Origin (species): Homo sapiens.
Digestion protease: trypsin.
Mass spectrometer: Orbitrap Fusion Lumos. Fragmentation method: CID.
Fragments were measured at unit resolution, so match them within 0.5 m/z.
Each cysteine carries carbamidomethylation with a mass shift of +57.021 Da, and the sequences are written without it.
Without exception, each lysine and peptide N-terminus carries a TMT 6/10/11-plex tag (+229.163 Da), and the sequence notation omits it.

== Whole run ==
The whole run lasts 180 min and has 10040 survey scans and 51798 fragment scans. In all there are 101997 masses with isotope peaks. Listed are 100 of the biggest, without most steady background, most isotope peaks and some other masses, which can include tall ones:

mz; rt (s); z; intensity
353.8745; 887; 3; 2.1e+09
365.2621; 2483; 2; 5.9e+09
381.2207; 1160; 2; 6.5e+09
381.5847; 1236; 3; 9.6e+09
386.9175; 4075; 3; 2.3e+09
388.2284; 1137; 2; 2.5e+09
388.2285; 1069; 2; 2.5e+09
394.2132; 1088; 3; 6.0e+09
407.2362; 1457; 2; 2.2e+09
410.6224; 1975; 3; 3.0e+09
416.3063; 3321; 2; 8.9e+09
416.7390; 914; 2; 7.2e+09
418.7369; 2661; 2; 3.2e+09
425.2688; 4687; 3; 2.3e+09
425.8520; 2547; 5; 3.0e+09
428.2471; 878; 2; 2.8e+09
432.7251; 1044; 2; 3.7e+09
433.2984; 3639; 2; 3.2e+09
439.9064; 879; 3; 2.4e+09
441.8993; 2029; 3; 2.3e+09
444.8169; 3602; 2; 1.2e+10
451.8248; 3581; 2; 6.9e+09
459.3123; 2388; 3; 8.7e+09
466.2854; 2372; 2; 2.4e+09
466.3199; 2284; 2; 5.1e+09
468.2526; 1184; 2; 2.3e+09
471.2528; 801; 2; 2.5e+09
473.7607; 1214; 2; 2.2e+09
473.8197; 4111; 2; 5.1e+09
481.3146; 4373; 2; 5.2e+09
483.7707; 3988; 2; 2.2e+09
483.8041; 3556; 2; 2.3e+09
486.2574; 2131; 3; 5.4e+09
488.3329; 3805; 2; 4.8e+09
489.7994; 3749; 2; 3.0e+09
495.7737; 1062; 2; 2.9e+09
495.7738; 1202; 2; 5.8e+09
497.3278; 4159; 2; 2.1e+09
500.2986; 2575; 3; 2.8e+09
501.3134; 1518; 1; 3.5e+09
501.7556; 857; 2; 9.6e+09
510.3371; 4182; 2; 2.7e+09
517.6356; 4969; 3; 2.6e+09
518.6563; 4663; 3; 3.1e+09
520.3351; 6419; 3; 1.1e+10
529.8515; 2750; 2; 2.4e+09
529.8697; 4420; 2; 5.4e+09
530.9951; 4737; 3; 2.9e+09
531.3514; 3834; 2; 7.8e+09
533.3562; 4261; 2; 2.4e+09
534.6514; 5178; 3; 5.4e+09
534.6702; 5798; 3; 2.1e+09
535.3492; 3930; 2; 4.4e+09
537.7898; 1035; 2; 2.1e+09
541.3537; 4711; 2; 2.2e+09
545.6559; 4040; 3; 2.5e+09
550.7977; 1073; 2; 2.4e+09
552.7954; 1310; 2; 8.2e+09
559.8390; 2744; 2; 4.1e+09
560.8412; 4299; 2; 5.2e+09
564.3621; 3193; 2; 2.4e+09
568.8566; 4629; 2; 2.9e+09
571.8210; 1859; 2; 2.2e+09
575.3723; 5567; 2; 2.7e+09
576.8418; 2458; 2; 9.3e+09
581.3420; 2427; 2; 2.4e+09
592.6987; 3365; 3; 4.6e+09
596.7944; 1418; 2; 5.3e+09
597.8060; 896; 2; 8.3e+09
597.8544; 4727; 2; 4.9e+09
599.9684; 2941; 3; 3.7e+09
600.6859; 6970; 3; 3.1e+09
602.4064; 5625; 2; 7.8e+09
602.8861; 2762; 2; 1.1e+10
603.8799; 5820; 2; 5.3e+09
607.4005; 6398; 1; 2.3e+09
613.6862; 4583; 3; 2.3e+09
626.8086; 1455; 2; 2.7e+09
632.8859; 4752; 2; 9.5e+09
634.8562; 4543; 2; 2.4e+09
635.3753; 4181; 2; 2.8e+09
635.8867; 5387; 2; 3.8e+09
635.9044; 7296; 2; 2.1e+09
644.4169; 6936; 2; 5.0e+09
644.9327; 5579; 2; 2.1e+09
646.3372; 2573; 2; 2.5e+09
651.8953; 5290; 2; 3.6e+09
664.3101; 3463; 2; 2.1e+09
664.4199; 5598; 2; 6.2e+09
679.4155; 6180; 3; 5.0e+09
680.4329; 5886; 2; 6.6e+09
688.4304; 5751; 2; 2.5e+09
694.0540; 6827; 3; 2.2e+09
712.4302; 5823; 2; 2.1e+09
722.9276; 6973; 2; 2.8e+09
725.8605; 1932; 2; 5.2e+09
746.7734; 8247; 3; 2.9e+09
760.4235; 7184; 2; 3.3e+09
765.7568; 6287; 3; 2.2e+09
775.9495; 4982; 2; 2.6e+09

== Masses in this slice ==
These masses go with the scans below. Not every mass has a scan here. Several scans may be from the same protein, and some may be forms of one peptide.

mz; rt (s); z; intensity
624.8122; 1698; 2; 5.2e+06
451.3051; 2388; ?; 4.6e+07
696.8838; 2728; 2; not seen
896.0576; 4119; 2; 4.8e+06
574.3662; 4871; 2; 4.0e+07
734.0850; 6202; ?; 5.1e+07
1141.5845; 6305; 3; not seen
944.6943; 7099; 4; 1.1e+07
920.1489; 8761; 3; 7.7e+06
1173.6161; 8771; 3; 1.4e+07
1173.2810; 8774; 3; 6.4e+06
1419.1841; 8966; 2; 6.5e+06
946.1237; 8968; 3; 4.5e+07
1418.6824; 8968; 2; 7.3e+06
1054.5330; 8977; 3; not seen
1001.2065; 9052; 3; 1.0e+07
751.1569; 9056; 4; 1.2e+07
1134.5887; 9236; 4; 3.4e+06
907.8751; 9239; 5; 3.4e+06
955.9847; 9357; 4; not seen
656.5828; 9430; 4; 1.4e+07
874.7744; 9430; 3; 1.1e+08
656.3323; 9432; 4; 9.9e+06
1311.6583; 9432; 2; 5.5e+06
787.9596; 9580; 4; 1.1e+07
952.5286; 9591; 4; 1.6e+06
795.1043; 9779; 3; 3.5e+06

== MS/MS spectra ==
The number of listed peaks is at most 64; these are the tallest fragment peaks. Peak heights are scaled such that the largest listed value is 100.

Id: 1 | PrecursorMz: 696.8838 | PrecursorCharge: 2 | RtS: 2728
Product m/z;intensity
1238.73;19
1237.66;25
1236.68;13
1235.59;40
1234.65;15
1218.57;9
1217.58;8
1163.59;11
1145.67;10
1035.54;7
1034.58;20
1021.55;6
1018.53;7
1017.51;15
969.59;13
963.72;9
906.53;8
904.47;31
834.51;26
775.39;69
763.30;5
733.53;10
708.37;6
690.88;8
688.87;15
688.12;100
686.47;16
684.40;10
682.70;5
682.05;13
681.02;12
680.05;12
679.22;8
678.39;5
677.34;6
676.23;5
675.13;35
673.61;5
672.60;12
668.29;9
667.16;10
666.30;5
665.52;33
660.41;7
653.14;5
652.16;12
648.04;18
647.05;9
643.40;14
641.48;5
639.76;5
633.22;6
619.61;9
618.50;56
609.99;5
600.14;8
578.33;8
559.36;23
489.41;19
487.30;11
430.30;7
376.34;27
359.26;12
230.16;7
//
Best hit: EAETDEIK, 0.99
Protein: RB1-inducible coiled-coil protein 1 (RB1CC1, Q8TDY2)
Peak assignments:
ion	m/z
y_1	376.34
y_2	489.41
y_3	618.50
y_4	733.53
y_5	834.51
y_7	1034.58
b_1	359.26
b_2	430.30
b_3	559.36
b_4	660.41
b_5	775.39
b_6	904.47
b_7	1017.51
p-18^2+	688.12
y_3 isotope	619.61
b_7 isotope	1018.53
y_7 isotope	1035.54

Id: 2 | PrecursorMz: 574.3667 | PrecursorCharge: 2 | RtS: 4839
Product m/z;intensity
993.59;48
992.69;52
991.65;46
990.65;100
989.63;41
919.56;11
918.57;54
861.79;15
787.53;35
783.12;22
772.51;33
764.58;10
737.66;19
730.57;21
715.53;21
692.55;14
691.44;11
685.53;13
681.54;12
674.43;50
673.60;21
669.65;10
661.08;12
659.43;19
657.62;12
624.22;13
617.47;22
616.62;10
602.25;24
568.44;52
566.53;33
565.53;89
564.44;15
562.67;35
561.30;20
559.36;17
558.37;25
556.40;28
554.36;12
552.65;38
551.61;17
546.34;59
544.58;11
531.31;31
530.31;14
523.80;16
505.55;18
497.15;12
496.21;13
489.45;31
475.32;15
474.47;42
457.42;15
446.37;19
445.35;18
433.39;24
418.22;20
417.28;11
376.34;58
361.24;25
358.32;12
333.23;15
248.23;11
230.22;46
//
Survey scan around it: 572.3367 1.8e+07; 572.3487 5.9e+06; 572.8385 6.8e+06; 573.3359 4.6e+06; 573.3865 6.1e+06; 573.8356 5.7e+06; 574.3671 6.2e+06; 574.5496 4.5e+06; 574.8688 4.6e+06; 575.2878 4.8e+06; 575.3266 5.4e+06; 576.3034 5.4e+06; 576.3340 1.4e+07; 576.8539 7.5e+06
Best hit: MAVAAVK, 0.80
Protein: Large ribosomal subunit protein mL42 (MRPL42, Q9Y6G3), if the peptide is right
Peak assignments:
ion	m/z
y_1	376.34
y_2	475.32
y_3	546.34
y_4	617.47
y_6	787.53
b_1	361.24
b_3	531.31
b_6	772.51
y_2-18	457.42
a_1	333.23
p-18^2+	565.53

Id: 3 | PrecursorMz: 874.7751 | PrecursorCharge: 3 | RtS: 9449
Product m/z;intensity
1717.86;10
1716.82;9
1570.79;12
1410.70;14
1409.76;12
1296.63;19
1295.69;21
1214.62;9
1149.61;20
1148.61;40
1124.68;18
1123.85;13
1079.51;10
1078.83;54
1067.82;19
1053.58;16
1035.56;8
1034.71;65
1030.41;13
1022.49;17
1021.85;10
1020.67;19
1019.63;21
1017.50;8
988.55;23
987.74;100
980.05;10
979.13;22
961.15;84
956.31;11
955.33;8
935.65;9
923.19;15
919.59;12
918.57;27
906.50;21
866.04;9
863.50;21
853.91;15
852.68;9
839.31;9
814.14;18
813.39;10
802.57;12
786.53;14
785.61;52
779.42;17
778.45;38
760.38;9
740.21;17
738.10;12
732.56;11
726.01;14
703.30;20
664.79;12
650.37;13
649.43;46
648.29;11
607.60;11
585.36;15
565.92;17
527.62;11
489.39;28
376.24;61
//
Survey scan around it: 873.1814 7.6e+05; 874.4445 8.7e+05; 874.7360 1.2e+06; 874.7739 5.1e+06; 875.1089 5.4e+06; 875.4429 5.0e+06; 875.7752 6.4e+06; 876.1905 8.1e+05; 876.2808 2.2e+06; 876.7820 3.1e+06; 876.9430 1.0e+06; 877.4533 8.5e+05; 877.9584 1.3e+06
Best hit: ILEFWTEFNCFQECLK, 0.99
Protein: Isoleucine--tRNA ligase, cytoplasmic (IARS1, P41252)
Peak assignments:
ion	m/z
y_1	376.24
y_2	489.39
y_3	649.43
y_4	778.45
y_5	906.50
y_6	1053.58
y_7^2+	607.60
y_8^2+	664.79
y_9^2+	738.10
y_10^2+	802.57
b_3	585.36
b_4	732.56
b_5	918.57
b_7	1148.61
b_8	1295.69
b_8^2+	648.29
b_9	1409.76
b_10^2+	785.61
b_11	1716.82
b_12^2+	923.19
b_13^2+	987.74
b_14^2+	1067.82
b_6 or y_13^2+	1019.63
y_3 isotope	650.37
y_4 isotope	779.42
b_5 isotope	919.59
b_7 isotope	1149.61
b_8 isotope	1296.63
b_11 isotope	1717.86

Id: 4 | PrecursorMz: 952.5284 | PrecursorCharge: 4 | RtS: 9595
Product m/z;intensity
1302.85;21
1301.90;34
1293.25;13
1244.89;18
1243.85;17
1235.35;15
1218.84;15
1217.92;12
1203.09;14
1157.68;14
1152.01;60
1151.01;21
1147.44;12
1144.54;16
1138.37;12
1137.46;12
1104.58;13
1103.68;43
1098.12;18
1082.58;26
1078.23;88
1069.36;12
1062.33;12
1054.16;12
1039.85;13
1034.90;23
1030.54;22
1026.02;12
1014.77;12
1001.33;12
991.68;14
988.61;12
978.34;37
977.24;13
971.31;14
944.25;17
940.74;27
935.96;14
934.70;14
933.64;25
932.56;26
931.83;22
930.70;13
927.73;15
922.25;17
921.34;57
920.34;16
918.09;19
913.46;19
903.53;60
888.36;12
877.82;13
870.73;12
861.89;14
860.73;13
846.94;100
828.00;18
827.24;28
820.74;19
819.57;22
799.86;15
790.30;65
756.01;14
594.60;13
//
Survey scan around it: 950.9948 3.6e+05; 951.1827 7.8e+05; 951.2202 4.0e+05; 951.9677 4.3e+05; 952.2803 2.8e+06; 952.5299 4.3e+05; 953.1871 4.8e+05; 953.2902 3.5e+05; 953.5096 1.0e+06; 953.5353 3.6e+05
Best hit: ILYSLIDSADGQFSINELSGIIQLEKPLDR picked at isotope +1, 0.30
Protein: Protocadherin Fat 1 (FAT1, Q14517), if the peptide is right
Peak assignments:
ion	m/z
y_20^2+	1243.85
b_5	819.57
b_6	932.56

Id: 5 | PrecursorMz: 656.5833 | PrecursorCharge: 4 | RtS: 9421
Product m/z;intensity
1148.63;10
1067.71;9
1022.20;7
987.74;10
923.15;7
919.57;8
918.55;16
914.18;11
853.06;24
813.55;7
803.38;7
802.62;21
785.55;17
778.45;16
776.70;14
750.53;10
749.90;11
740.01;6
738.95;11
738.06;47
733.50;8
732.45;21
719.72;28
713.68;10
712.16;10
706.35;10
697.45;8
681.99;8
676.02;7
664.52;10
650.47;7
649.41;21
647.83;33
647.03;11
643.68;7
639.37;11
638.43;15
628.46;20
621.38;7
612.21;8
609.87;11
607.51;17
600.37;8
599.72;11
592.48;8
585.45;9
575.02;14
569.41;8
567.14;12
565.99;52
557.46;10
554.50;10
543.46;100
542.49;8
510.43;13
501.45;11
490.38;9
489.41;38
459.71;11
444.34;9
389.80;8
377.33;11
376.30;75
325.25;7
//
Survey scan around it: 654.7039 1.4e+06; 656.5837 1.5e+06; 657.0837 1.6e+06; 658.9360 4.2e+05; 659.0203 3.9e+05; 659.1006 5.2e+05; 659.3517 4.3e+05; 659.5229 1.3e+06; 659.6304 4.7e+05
Best hit: ILEFWTEFNCFQECLK picked at isotope +1, 0.99
Protein: Isoleucine--tRNA ligase, cytoplasmic (IARS1, P41252)
Peak assignments:
ion	m/z
y_1	376.30
y_2	489.41
y_3	649.41
y_3^2+	325.25
y_4	778.45
y_4^2+	389.80
y_7^2+	607.51
y_8^2+	664.52
y_9^2+	738.06
y_10^2+	802.62
y_11^2+	853.06
b_3	585.45
b_4	732.45
b_5	918.55
b_7	1148.63
b_10^2+	785.55
b_12^2+	923.15
b_13^2+	987.74
b_14^2+	1067.71
b_12-18^2+	914.18
a_3	557.46
y_1 isotope	377.33
y_2 isotope	490.38
y_3 isotope	650.47
b_4 isotope	733.50
b_5 isotope	919.57

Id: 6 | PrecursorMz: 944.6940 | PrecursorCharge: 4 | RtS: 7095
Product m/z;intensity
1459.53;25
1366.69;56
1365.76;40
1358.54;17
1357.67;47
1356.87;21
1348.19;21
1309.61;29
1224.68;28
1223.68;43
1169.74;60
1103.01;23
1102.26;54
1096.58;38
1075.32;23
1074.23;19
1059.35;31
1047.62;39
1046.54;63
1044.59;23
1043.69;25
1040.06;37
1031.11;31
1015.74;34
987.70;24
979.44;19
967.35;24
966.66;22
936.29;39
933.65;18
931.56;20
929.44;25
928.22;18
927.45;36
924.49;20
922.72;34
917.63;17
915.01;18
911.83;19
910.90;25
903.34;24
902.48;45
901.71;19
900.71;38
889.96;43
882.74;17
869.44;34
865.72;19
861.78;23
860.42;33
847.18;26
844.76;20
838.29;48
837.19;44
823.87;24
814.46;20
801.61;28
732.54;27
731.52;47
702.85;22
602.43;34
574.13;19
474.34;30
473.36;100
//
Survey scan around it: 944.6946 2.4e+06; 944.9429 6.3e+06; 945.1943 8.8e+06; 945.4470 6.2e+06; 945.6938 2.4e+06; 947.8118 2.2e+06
Best hit: LADDADDTPMEESALQNTNNANGIWEEEPK, 0.90
Protein: DNA-directed RNA polymerase I subunit RPA43 (POLR1F, Q3B726)
Peak assignments:
ion	m/z
y_2	473.36
y_3	602.43
y_4	731.52
y_5	860.42
y_16^2+	1043.69
b_15^2+	902.48
b_16^2+	966.66
b_18^2+	1074.23
b_21^2+	1223.68
b_7-18	927.45
y_6 or b_8	1046.54
b_24-18^2+ or y_22-18^2+	1356.87
b_24^2+ or y_22^2+	1365.76
y_2 isotope	474.34
y_4 isotope	732.54

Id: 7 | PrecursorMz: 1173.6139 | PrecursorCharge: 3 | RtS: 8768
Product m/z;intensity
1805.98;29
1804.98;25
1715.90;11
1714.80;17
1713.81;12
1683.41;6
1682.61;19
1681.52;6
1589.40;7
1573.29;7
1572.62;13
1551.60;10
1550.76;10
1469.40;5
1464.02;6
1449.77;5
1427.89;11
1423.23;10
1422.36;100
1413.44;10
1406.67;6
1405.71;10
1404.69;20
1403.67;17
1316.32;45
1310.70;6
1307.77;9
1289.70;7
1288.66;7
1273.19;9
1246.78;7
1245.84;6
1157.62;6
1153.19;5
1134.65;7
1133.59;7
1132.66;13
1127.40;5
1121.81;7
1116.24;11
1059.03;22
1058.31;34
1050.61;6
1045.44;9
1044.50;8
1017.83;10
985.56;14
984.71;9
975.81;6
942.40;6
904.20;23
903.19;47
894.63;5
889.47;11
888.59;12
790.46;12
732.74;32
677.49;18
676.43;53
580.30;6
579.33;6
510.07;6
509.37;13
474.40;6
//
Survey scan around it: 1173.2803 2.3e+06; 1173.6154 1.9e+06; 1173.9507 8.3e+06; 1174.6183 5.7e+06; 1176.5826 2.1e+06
Best hit: not identified

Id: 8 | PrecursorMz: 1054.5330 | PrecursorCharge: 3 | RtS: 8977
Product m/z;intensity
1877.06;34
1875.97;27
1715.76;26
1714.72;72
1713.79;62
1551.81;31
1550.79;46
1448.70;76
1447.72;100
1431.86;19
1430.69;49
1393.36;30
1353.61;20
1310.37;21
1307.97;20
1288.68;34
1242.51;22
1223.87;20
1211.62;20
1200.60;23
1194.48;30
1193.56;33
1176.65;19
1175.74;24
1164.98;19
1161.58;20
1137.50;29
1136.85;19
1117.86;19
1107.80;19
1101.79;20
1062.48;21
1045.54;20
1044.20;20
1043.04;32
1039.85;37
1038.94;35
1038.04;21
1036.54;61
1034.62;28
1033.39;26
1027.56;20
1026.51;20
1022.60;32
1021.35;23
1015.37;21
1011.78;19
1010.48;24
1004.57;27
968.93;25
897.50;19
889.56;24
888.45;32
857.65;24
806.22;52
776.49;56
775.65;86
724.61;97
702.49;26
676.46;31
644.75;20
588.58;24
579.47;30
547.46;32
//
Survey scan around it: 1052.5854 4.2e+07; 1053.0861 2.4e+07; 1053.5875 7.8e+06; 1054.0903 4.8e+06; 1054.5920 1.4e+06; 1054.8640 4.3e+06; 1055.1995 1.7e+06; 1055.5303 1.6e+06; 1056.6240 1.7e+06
Best hit: LMSDPDSSIIDFYPEDFAIDLN(deam)GK, 0.65; or LMSDPDSSIIDFYPEDFAIDLNGK picked at isotope +1, 0.25
The extra dalton could be deamidation or an isotope peak.
Protein: 5'-3' exoribonuclease 2 (XRN2, Q9H0D6)
Peak assignments under the best match:
ion	m/z
y_5	776.49
y_6	889.56
y_12^2+	806.22
b_6	888.45
b_8	1062.48
b_9	1175.74
b_10	1288.68
b_11^2+	702.49
b_12	1550.79
b_13	1713.79
b_13^2+	857.65
b_17^2+	1101.79
b_19^2+	1193.56
b_21^2+	1307.97
b_4 or y_10^2+	676.46
y_18^2+ or b_18^2+	1137.50
b_9 isotope	1176.65
b_12 isotope	1551.81
b_13 isotope	1714.72

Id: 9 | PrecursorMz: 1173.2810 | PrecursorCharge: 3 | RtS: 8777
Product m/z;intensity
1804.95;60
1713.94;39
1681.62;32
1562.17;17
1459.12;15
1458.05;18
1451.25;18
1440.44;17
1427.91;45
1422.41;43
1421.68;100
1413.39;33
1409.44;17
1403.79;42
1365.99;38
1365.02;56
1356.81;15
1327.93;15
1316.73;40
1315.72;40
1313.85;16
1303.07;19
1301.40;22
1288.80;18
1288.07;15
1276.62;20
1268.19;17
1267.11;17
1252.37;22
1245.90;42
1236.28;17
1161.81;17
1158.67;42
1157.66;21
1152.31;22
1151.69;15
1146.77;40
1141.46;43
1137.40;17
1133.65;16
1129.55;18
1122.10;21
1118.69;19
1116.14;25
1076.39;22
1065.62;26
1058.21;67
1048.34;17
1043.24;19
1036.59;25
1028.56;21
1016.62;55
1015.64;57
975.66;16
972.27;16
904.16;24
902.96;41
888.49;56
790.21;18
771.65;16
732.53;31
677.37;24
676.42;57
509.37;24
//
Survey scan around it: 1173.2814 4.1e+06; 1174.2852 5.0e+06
Best hit: LMSDPDSSIIDFYPEDFAIDLNGKK, 0.99
Protein: 5'-3' exoribonuclease 2 (XRN2, Q9H0D6)
Peak assignments:
ion	m/z
y_5^2+	509.37
y_7	1245.90
y_9^2+	732.53
y_10^2+	790.21
y_12	1804.95
y_12^2+	902.96
y_14^2+	1058.21
y_19^2+	1315.72
y_21^2+	1421.68
y_23^3+	1015.64
b_4	676.42
b_6	888.49
b_10	1288.80
b_11	1403.79
b_13	1713.94
b_18^2+	1137.40
b_22^2+	1365.02
b_9-18	1157.66
b_7 or y_13-18^2+	975.66
b_4 isotope	677.37

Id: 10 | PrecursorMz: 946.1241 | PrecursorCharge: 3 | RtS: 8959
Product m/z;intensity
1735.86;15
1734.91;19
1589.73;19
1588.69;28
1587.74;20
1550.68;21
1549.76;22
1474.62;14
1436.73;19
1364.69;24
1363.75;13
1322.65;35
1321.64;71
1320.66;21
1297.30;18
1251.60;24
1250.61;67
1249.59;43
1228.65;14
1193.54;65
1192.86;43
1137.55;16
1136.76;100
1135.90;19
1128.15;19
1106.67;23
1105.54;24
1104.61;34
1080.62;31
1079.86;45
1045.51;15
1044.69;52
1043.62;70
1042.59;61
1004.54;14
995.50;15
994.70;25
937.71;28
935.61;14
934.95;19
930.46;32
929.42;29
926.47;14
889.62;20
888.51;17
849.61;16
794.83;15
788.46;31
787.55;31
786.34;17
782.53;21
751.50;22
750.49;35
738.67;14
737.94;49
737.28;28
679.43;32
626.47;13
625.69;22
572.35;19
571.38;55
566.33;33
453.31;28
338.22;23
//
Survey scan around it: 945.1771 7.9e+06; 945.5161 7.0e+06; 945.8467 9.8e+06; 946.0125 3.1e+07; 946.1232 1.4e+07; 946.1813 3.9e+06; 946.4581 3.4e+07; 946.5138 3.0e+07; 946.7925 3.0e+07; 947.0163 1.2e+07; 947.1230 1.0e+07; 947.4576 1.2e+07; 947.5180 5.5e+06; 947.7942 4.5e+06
Best hit: NYQFFIGENMNPDGMVALLDYR, 0.99
Protein: Translationally-controlled tumor protein (TPT1, P13693)
Peak assignments:
ion	m/z
y_2	338.22
y_3	453.31
y_4	566.33
y_5	679.43
y_6	750.49
y_7	849.61
y_11	1249.59
y_11^2+	625.69
y_12	1363.75
b_4	782.53
b_6	1042.59
b_8	1228.65
b_11	1587.74
b_11^2+	794.83
b_15^2+	994.70
b_17^2+	1079.86
b_19^2+	1192.86
b_5 or b_14^2+	929.42
y_6 isotope	751.50

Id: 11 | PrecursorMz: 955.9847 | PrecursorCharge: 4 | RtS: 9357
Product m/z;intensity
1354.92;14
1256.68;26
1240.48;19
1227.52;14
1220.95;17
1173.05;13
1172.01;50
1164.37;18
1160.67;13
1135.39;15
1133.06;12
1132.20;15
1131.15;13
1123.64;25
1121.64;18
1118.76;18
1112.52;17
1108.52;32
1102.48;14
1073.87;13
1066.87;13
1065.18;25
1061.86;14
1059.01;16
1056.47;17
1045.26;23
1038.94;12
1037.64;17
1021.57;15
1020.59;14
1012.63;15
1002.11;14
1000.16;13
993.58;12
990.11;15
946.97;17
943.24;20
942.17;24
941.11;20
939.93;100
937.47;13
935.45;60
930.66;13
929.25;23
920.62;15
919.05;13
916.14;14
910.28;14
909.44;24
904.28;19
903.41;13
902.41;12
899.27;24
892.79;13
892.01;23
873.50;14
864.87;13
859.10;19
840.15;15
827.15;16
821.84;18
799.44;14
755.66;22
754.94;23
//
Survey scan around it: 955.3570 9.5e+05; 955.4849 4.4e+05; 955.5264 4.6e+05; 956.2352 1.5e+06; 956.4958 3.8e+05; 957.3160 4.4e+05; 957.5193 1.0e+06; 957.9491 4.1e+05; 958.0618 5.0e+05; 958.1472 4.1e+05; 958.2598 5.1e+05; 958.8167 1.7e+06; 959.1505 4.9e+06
Best hit: unassigned

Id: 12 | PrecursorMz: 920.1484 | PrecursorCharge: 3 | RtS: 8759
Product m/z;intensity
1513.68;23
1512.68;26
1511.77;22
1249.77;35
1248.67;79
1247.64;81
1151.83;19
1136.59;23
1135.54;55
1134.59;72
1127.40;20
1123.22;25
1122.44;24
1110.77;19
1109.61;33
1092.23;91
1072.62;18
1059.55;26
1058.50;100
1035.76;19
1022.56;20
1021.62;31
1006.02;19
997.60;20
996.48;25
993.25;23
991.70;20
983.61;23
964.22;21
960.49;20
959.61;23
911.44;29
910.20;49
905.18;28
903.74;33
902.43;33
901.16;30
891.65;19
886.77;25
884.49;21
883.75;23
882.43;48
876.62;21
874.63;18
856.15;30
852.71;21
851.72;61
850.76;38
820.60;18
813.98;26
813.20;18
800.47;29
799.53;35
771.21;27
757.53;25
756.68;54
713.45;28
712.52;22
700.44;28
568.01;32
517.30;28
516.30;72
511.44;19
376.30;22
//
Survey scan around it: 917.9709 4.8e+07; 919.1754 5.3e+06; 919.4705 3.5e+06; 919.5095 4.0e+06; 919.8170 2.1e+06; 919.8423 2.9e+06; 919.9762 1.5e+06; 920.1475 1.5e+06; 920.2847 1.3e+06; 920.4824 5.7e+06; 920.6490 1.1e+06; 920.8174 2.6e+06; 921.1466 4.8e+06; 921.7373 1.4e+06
Best hit: FSLDEEAILPDQIVCSPVPMLR, 0.90
Protein: 5'-3' exoribonuclease 2 (XRN2, Q9H0D6)
Peak assignments:
ion	m/z
y_4	516.30
y_6	712.52
y_7	799.53
y_8	959.61
y_9	1058.50
y_13	1511.77
y_13^2+	756.68
y_14^2+	813.20
y_16^2+	905.18
b_7	1021.62
b_7^2+	511.44
b_8	1134.59
b_9	1247.64
b_13^2+	850.76
b_17^2+	1072.62
b_14-18^2+	891.65
y_4 isotope	517.30
b_7 isotope	1022.56
y_9 isotope	1059.55
b_8 isotope	1135.54
b_9 isotope	1248.67
y_13 isotope	1512.68

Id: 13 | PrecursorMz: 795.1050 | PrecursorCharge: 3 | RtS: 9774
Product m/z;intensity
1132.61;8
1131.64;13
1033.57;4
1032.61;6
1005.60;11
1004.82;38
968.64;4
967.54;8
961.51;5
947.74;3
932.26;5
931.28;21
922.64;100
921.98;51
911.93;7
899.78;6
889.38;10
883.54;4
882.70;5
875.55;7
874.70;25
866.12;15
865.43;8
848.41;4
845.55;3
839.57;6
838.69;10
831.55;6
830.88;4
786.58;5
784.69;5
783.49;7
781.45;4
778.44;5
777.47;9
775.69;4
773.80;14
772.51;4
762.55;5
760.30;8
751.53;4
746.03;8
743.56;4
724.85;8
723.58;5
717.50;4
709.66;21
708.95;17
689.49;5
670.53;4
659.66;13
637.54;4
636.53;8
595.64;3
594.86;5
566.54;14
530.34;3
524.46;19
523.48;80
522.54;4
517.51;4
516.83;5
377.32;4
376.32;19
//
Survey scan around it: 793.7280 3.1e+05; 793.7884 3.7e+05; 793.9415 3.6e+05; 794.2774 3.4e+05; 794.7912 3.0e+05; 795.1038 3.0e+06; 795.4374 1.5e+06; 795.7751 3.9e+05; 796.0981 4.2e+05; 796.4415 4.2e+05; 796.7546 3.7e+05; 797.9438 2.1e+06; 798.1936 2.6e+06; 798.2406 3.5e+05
Best hit: VQM(ox)IMLAVGEVEDSIFK, 0.90; or VQMIM(ox)LAVGEVEDSIFK, 0.10
These differ only in where the modification sits.
Protein: 5'-3' exoribonuclease 2 (XRN2, Q9H0D6)
Peak assignments under the best match:
ion	m/z
y_1	376.32
y_2	523.48
y_3	636.53
y_4	723.58
y_5	838.69
y_6	967.54
b_4	717.50
b_5	848.41
b_6	961.51
b_7	1032.61
b_8	1131.64
b_8^2+	566.54
b_10^2+	659.66
b_11^2+	708.95
b_12^2+	773.80
b_14^2+	874.70
b_15^2+	931.28
b_16^2+	1004.82
b_15-18^2+	921.98
y_1 isotope	377.32
y_2 isotope	524.46
y_3 isotope	637.54
y_5 isotope	839.57
y_6 isotope	968.64
b_7 isotope	1033.57
b_8 isotope	1132.61

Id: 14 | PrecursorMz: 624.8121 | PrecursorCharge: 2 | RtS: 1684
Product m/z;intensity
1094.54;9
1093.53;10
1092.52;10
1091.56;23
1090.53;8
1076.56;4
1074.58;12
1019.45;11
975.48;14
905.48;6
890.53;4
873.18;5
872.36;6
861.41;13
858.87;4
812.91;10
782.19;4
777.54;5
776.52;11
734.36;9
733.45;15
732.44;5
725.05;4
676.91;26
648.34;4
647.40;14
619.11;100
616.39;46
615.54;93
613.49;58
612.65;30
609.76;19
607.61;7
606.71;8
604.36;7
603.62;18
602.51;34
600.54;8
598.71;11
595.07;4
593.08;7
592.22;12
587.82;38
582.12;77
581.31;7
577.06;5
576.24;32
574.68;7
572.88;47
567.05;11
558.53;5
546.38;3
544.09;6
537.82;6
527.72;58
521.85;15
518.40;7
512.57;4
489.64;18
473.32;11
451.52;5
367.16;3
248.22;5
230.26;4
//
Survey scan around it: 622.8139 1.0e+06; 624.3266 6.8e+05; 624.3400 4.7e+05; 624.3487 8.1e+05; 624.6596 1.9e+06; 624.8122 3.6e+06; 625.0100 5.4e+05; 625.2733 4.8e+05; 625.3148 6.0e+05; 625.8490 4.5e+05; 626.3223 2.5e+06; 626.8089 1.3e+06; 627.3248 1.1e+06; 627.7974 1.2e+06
Best hit: NEEMQNVR, 0.99
Protein: RB1-inducible coiled-coil protein 1 (RB1CC1, Q8TDY2)
Peak assignments:
ion	m/z
y_5	647.40
y_6	776.52
y_7	905.48
b_2	473.32
b_3	602.51
b_4	733.45
b_5	861.41
b_6	975.48
b_7	1074.58
p-18^2+	615.54
y_5 isotope	648.34
b_4 isotope	734.36
y_6 isotope	777.54

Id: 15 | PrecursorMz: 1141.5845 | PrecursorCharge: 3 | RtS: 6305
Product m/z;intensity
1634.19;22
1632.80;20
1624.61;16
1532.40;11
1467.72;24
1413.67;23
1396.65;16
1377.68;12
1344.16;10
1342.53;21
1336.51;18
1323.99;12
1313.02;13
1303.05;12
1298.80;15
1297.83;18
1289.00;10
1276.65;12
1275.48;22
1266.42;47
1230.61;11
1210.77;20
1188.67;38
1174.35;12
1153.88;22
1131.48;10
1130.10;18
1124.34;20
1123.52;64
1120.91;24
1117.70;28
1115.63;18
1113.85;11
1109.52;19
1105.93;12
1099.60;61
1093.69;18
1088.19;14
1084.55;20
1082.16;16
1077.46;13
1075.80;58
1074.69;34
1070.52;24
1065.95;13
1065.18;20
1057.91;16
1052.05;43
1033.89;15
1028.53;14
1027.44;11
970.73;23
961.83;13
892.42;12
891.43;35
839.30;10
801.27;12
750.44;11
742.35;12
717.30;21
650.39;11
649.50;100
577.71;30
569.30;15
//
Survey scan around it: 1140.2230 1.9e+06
Best hit: MQNNSSPSISPNTSFTSDGSPSPLGGIKR picked at isotope +1, 0.90
Protein: 5'-3' exoribonuclease 2 (XRN2, Q9H0D6)
Peak assignments:
ion	m/z
y_9	1153.88
y_11	1297.83
y_11^2+	649.50
y_13^2+	750.44
y_14^2+	801.27
y_20^2+	1117.70
y_21^2+	1174.35
y_23^2+	1266.42
y_27^2+	1467.72
b_4	717.30
b_6	891.43
b_8	1075.80
b_9	1188.67
b_28^2+	1624.61
b_10 or b_23^2+	1275.48
b_6 isotope	892.42
y_11 isotope	1298.80

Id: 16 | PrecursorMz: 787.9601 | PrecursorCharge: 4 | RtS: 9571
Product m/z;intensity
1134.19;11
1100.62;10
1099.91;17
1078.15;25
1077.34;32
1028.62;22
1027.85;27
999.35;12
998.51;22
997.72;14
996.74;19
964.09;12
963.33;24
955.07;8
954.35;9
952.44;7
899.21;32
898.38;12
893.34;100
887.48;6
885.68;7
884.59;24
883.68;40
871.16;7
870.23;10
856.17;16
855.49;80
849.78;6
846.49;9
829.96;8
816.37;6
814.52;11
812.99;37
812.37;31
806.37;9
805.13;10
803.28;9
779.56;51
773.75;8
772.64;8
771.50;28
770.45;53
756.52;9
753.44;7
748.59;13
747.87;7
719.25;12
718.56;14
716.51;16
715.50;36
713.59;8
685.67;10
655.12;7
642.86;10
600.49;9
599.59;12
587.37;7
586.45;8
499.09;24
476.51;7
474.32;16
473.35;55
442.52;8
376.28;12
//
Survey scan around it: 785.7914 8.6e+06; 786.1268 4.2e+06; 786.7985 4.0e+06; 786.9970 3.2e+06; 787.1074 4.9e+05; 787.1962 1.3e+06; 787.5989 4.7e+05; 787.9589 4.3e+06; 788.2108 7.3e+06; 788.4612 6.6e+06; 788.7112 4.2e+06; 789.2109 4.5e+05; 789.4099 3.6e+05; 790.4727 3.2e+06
Best hit: LGSLIGLIVEEGEDWKHVEIPK, 0.99
Protein: Pyruvate dehydrogenase protein X component, mitochondrial (PDHX, O00330)
Peak assignments:
ion	m/z
y_1	376.28
y_2	473.35
y_3	586.45
y_4	715.50
y_5	814.52
y_6^2+	476.51
y_7^2+	655.12
y_10^2+	870.23
y_12^2+	963.33
y_13^2+	1027.85
y_14^2+	1077.34
y_17^3+	812.99
b_5	713.59
b_7	883.68
b_8	996.74
b_16^2+	1099.91
b_17^3+	779.56
b_18^3+	812.37
b_19^3+	855.49
b_13^2+ or b_6	770.45
y_2 isotope	474.32
y_4 isotope	716.51
b_7 isotope	884.59
b_8 isotope	997.72

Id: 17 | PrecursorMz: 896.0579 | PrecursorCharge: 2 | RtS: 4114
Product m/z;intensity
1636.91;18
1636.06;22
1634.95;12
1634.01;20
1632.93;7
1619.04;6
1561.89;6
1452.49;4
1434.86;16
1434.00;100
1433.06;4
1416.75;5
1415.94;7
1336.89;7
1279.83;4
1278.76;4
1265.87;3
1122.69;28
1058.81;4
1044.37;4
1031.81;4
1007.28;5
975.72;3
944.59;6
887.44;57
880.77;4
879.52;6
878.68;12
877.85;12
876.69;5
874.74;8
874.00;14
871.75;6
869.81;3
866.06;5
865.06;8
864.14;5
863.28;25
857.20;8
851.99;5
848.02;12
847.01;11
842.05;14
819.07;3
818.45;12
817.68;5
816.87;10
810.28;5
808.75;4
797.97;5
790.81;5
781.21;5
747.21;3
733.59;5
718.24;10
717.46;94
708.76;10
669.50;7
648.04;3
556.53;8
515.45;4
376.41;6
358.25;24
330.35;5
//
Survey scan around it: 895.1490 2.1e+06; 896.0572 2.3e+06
Best hit: QPTIFQNKK, 0.99
Protein: Small ribosomal subunit protein uS17 (RPS11, P62280)
Peak assignments:
ion	m/z
y_1	376.41
y_2	733.59
y_4	975.72
y_5	1122.69
y_7	1336.89
y_8	1434.00
y_8^2+	717.46
b_1	358.25
b_3	556.53
b_4	669.50
b_6	944.59
b_7	1058.81
a_1	330.35
b_8^2+ or y_8-18^2+	708.76
p-18^2+	887.44
y_8 isotope	1434.86

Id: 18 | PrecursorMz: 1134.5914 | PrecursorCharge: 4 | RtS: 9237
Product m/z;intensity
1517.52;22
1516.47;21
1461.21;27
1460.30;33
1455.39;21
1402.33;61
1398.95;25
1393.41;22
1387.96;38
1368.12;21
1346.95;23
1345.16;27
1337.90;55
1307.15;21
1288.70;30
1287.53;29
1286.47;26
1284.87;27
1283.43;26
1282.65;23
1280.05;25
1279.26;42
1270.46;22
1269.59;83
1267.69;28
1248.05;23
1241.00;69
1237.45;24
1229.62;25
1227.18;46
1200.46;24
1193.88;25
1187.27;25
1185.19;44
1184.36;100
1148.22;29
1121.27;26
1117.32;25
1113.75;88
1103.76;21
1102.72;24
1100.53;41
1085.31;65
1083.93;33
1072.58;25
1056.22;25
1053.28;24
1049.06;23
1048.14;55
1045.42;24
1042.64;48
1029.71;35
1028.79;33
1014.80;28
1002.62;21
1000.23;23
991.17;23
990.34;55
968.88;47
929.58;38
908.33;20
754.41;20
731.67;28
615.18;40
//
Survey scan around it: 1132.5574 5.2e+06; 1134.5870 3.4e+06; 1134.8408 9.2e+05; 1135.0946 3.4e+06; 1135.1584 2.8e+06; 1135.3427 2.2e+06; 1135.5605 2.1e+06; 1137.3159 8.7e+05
Best hit: NVEDIELWLYEVEGHLASDDYGKDLTNVQNLQK, 0.99
Protein: Spectrin alpha chain, non-erythrocytic 1 (SPTAN1, Q13813)
Peak assignments:
ion	m/z
y_4	731.67
y_7	1072.58
y_13^2+	990.34
y_17^2+	1184.36
y_18^2+	1241.00
y_20^2+	1337.90
y_21^2+	1402.33
y_23^2+	1516.47
b_6	929.58
b_7	1042.64
b_15^2+	1028.79
b_16^2+	1085.31
b_20^2+	1279.26
b_24^3+	1083.93
b_30^3+	1307.15
y_21-18^2+	1393.41

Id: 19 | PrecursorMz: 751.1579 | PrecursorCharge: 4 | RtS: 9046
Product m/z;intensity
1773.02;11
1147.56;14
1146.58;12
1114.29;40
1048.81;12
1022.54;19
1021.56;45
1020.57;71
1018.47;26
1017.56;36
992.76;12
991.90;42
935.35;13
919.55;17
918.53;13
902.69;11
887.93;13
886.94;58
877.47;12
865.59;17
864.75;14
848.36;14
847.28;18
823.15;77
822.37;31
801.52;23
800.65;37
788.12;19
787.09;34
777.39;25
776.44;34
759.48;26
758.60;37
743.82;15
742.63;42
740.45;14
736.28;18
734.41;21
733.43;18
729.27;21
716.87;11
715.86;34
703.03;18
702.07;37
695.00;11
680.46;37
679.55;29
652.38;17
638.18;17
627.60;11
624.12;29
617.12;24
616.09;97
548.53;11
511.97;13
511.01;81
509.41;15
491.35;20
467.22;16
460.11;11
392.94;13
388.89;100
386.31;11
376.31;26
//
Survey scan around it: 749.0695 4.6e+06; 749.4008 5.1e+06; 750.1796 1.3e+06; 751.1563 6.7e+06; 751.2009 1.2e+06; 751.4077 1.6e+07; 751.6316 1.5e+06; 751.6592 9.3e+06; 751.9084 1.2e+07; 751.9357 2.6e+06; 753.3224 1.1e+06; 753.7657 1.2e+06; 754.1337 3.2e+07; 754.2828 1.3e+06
Best hit: FDLEIAVEQQLGAQPLPFPGMDK, 0.99
Protein: Cleavage and polyadenylation specificity factor subunit 4 (CPSF4, O95639)
Peak assignments:
ion	m/z
y_1	376.31
y_2	491.35
y_5	776.44
y_5^2+	388.89
y_7	1020.57
y_7^2+	511.01
y_9^2+	616.09
y_11^2+	715.86
y_13^2+	800.65
y_14^2+	864.75
b_4	734.41
b_6	918.53
b_7	1017.56
b_7^2+	509.41
b_8	1146.58
b_10^2+	702.07
b_11^2+	758.60
b_12^2+	787.09
b_13^2+	822.37
b_14^2+	886.94
b_15^2+	935.35
b_16^2+	991.90
y_15-18^2+	919.55
b_14-18^2+	877.47
b_7 isotope	1018.47
y_7 isotope	1021.56

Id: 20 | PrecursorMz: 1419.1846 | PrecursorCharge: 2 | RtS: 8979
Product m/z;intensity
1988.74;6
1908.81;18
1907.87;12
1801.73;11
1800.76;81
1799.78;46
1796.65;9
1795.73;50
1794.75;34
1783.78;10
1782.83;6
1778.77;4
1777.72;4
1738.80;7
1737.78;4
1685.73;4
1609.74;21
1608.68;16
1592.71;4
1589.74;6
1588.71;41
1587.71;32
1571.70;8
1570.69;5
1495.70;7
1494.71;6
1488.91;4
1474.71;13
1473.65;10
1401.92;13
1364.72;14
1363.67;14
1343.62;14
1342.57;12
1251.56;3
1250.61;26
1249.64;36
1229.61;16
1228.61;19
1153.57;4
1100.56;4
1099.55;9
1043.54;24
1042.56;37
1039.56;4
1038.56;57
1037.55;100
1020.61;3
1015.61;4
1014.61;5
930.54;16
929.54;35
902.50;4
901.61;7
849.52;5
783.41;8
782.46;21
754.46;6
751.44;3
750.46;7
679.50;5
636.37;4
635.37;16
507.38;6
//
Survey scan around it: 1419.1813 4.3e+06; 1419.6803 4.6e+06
Compared with scan 10, the neutral mass is about 1.00 Da heavier. The peaks in common include that scan's b_4, b_6, b_8, y_5, y_6, y_7 and y_11.
Best hit: NYQFFIGENMN(deam)PDGMVALLDYR, 0.65; or NYQFFIGEN(deam)MNPDGMVALLDYR, 0.20
Protein: Translationally-controlled tumor protein (TPT1, P13693)
Peak assignments under the best match:
ion	m/z
y_5	679.50
y_6	750.46
y_7	849.52
y_9	1037.55
y_11	1249.64
y_12	1364.72
y_13	1495.70
y_14	1609.74
y_15	1738.80
y_16	1795.73
y_17	1908.81
b_2	507.38
b_3	635.37
b_4	782.46
b_5	929.54
b_6	1042.56
b_7	1099.55
b_8	1228.61
b_9	1342.57
b_10	1473.65
b_11	1588.71
b_12	1685.73
b_13	1800.76
b_15	1988.74
y_9-17	1020.61
y_14-17	1592.71
y_16-18	1777.72
b_11-18	1570.69
b_11-17	1571.70
b_13-18	1782.83
b_13-17	1783.78
a_4	754.46
a_5	901.61
a_6	1014.61
b_3 isotope	636.37
y_6 isotope	751.44
b_4 isotope	783.41
b_5 isotope	930.54
y_9 isotope	1038.56
b_6 isotope	1043.54
b_7 isotope	1100.56
b_8 isotope	1229.61
y_11 isotope	1250.61
b_11 isotope	1589.74
y_16 isotope	1796.65
b_13 isotope	1801.73

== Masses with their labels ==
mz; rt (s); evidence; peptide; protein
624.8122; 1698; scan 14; NEEMQNVR; RB1CC1
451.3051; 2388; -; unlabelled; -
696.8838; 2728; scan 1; EAETDEIK; RB1CC1
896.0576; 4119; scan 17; QPTIFQNKK; RPS11
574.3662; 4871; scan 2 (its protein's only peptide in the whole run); MAVAAVK (uncertain); MRPL42, if the peptide is right (rests on one peptide)
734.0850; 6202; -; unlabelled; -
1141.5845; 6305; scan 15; MQNNSSPSISPNTSFTSDGSPSPLGGIKR picked at isotope +1; XRN2
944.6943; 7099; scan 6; LADDADDTPMEESALQNTNNANGIWEEEPK; POLR1F
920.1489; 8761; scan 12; FSLDEEAILPDQIVCSPVPMLR; XRN2
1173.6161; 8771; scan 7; unlabelled; -
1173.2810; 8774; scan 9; LMSDPDSSIIDFYPEDFAIDLNGKK; XRN2
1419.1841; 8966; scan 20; NYQFFIGENMN(deam)PDGMVALLDYR (uncertain); TPT1
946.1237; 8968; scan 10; NYQFFIGENMNPDGMVALLDYR; TPT1
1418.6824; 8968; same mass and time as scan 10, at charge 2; NYQFFIGENMNPDGMVALLDYR; TPT1
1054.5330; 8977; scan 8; LMSDPDSSIIDFYPEDFAIDLN(deam)GK (uncertain); XRN2
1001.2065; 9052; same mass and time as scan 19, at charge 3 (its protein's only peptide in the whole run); FDLEIAVEQQLGAQPLPFPGMDK; CPSF4 (rests on one peptide)
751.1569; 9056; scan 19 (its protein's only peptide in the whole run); FDLEIAVEQQLGAQPLPFPGMDK; CPSF4 (rests on one peptide)
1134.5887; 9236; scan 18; NVEDIELWLYEVEGHLASDDYGKDLTNVQNLQK; SPTAN1
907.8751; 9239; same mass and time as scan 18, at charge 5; NVEDIELWLYEVEGHLASDDYGKDLTNVQNLQK; SPTAN1
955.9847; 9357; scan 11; unlabelled; -
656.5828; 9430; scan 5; ILEFWTEFNCFQECLK picked at isotope +1; IARS1
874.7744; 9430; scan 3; ILEFWTEFNCFQECLK; IARS1
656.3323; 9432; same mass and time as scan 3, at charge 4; ILEFWTEFNCFQECLK; IARS1
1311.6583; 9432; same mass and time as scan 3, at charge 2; ILEFWTEFNCFQECLK; IARS1
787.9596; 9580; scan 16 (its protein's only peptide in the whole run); LGSLIGLIVEEGEDWKHVEIPK; PDHX (rests on one peptide)
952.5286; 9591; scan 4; ILYSLIDSADGQFSINELSGIIQLEKPLDR picked at isotope +1 (only a guess); FAT1, if the peptide is right
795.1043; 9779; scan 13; VQM(ox)IMLAVGEVEDSIFK (site uncertain); XRN2

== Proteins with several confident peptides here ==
- Scans 1 and 14: 2 peptides of RB1-inducible coiled-coil protein 1 (RB1CC1, Q8TDY2). These scans cover residues 1068-1075 and 1314-1321 of its 1594 residues.
- Scans 8, 9, 12, 13 and 15: 5 peptides of 5'-3' exoribonuclease 2 (XRN2, Q9H0D6). These scans cover residues 389-405, 466-494, 617-641 and 722-743 of its 950 residues.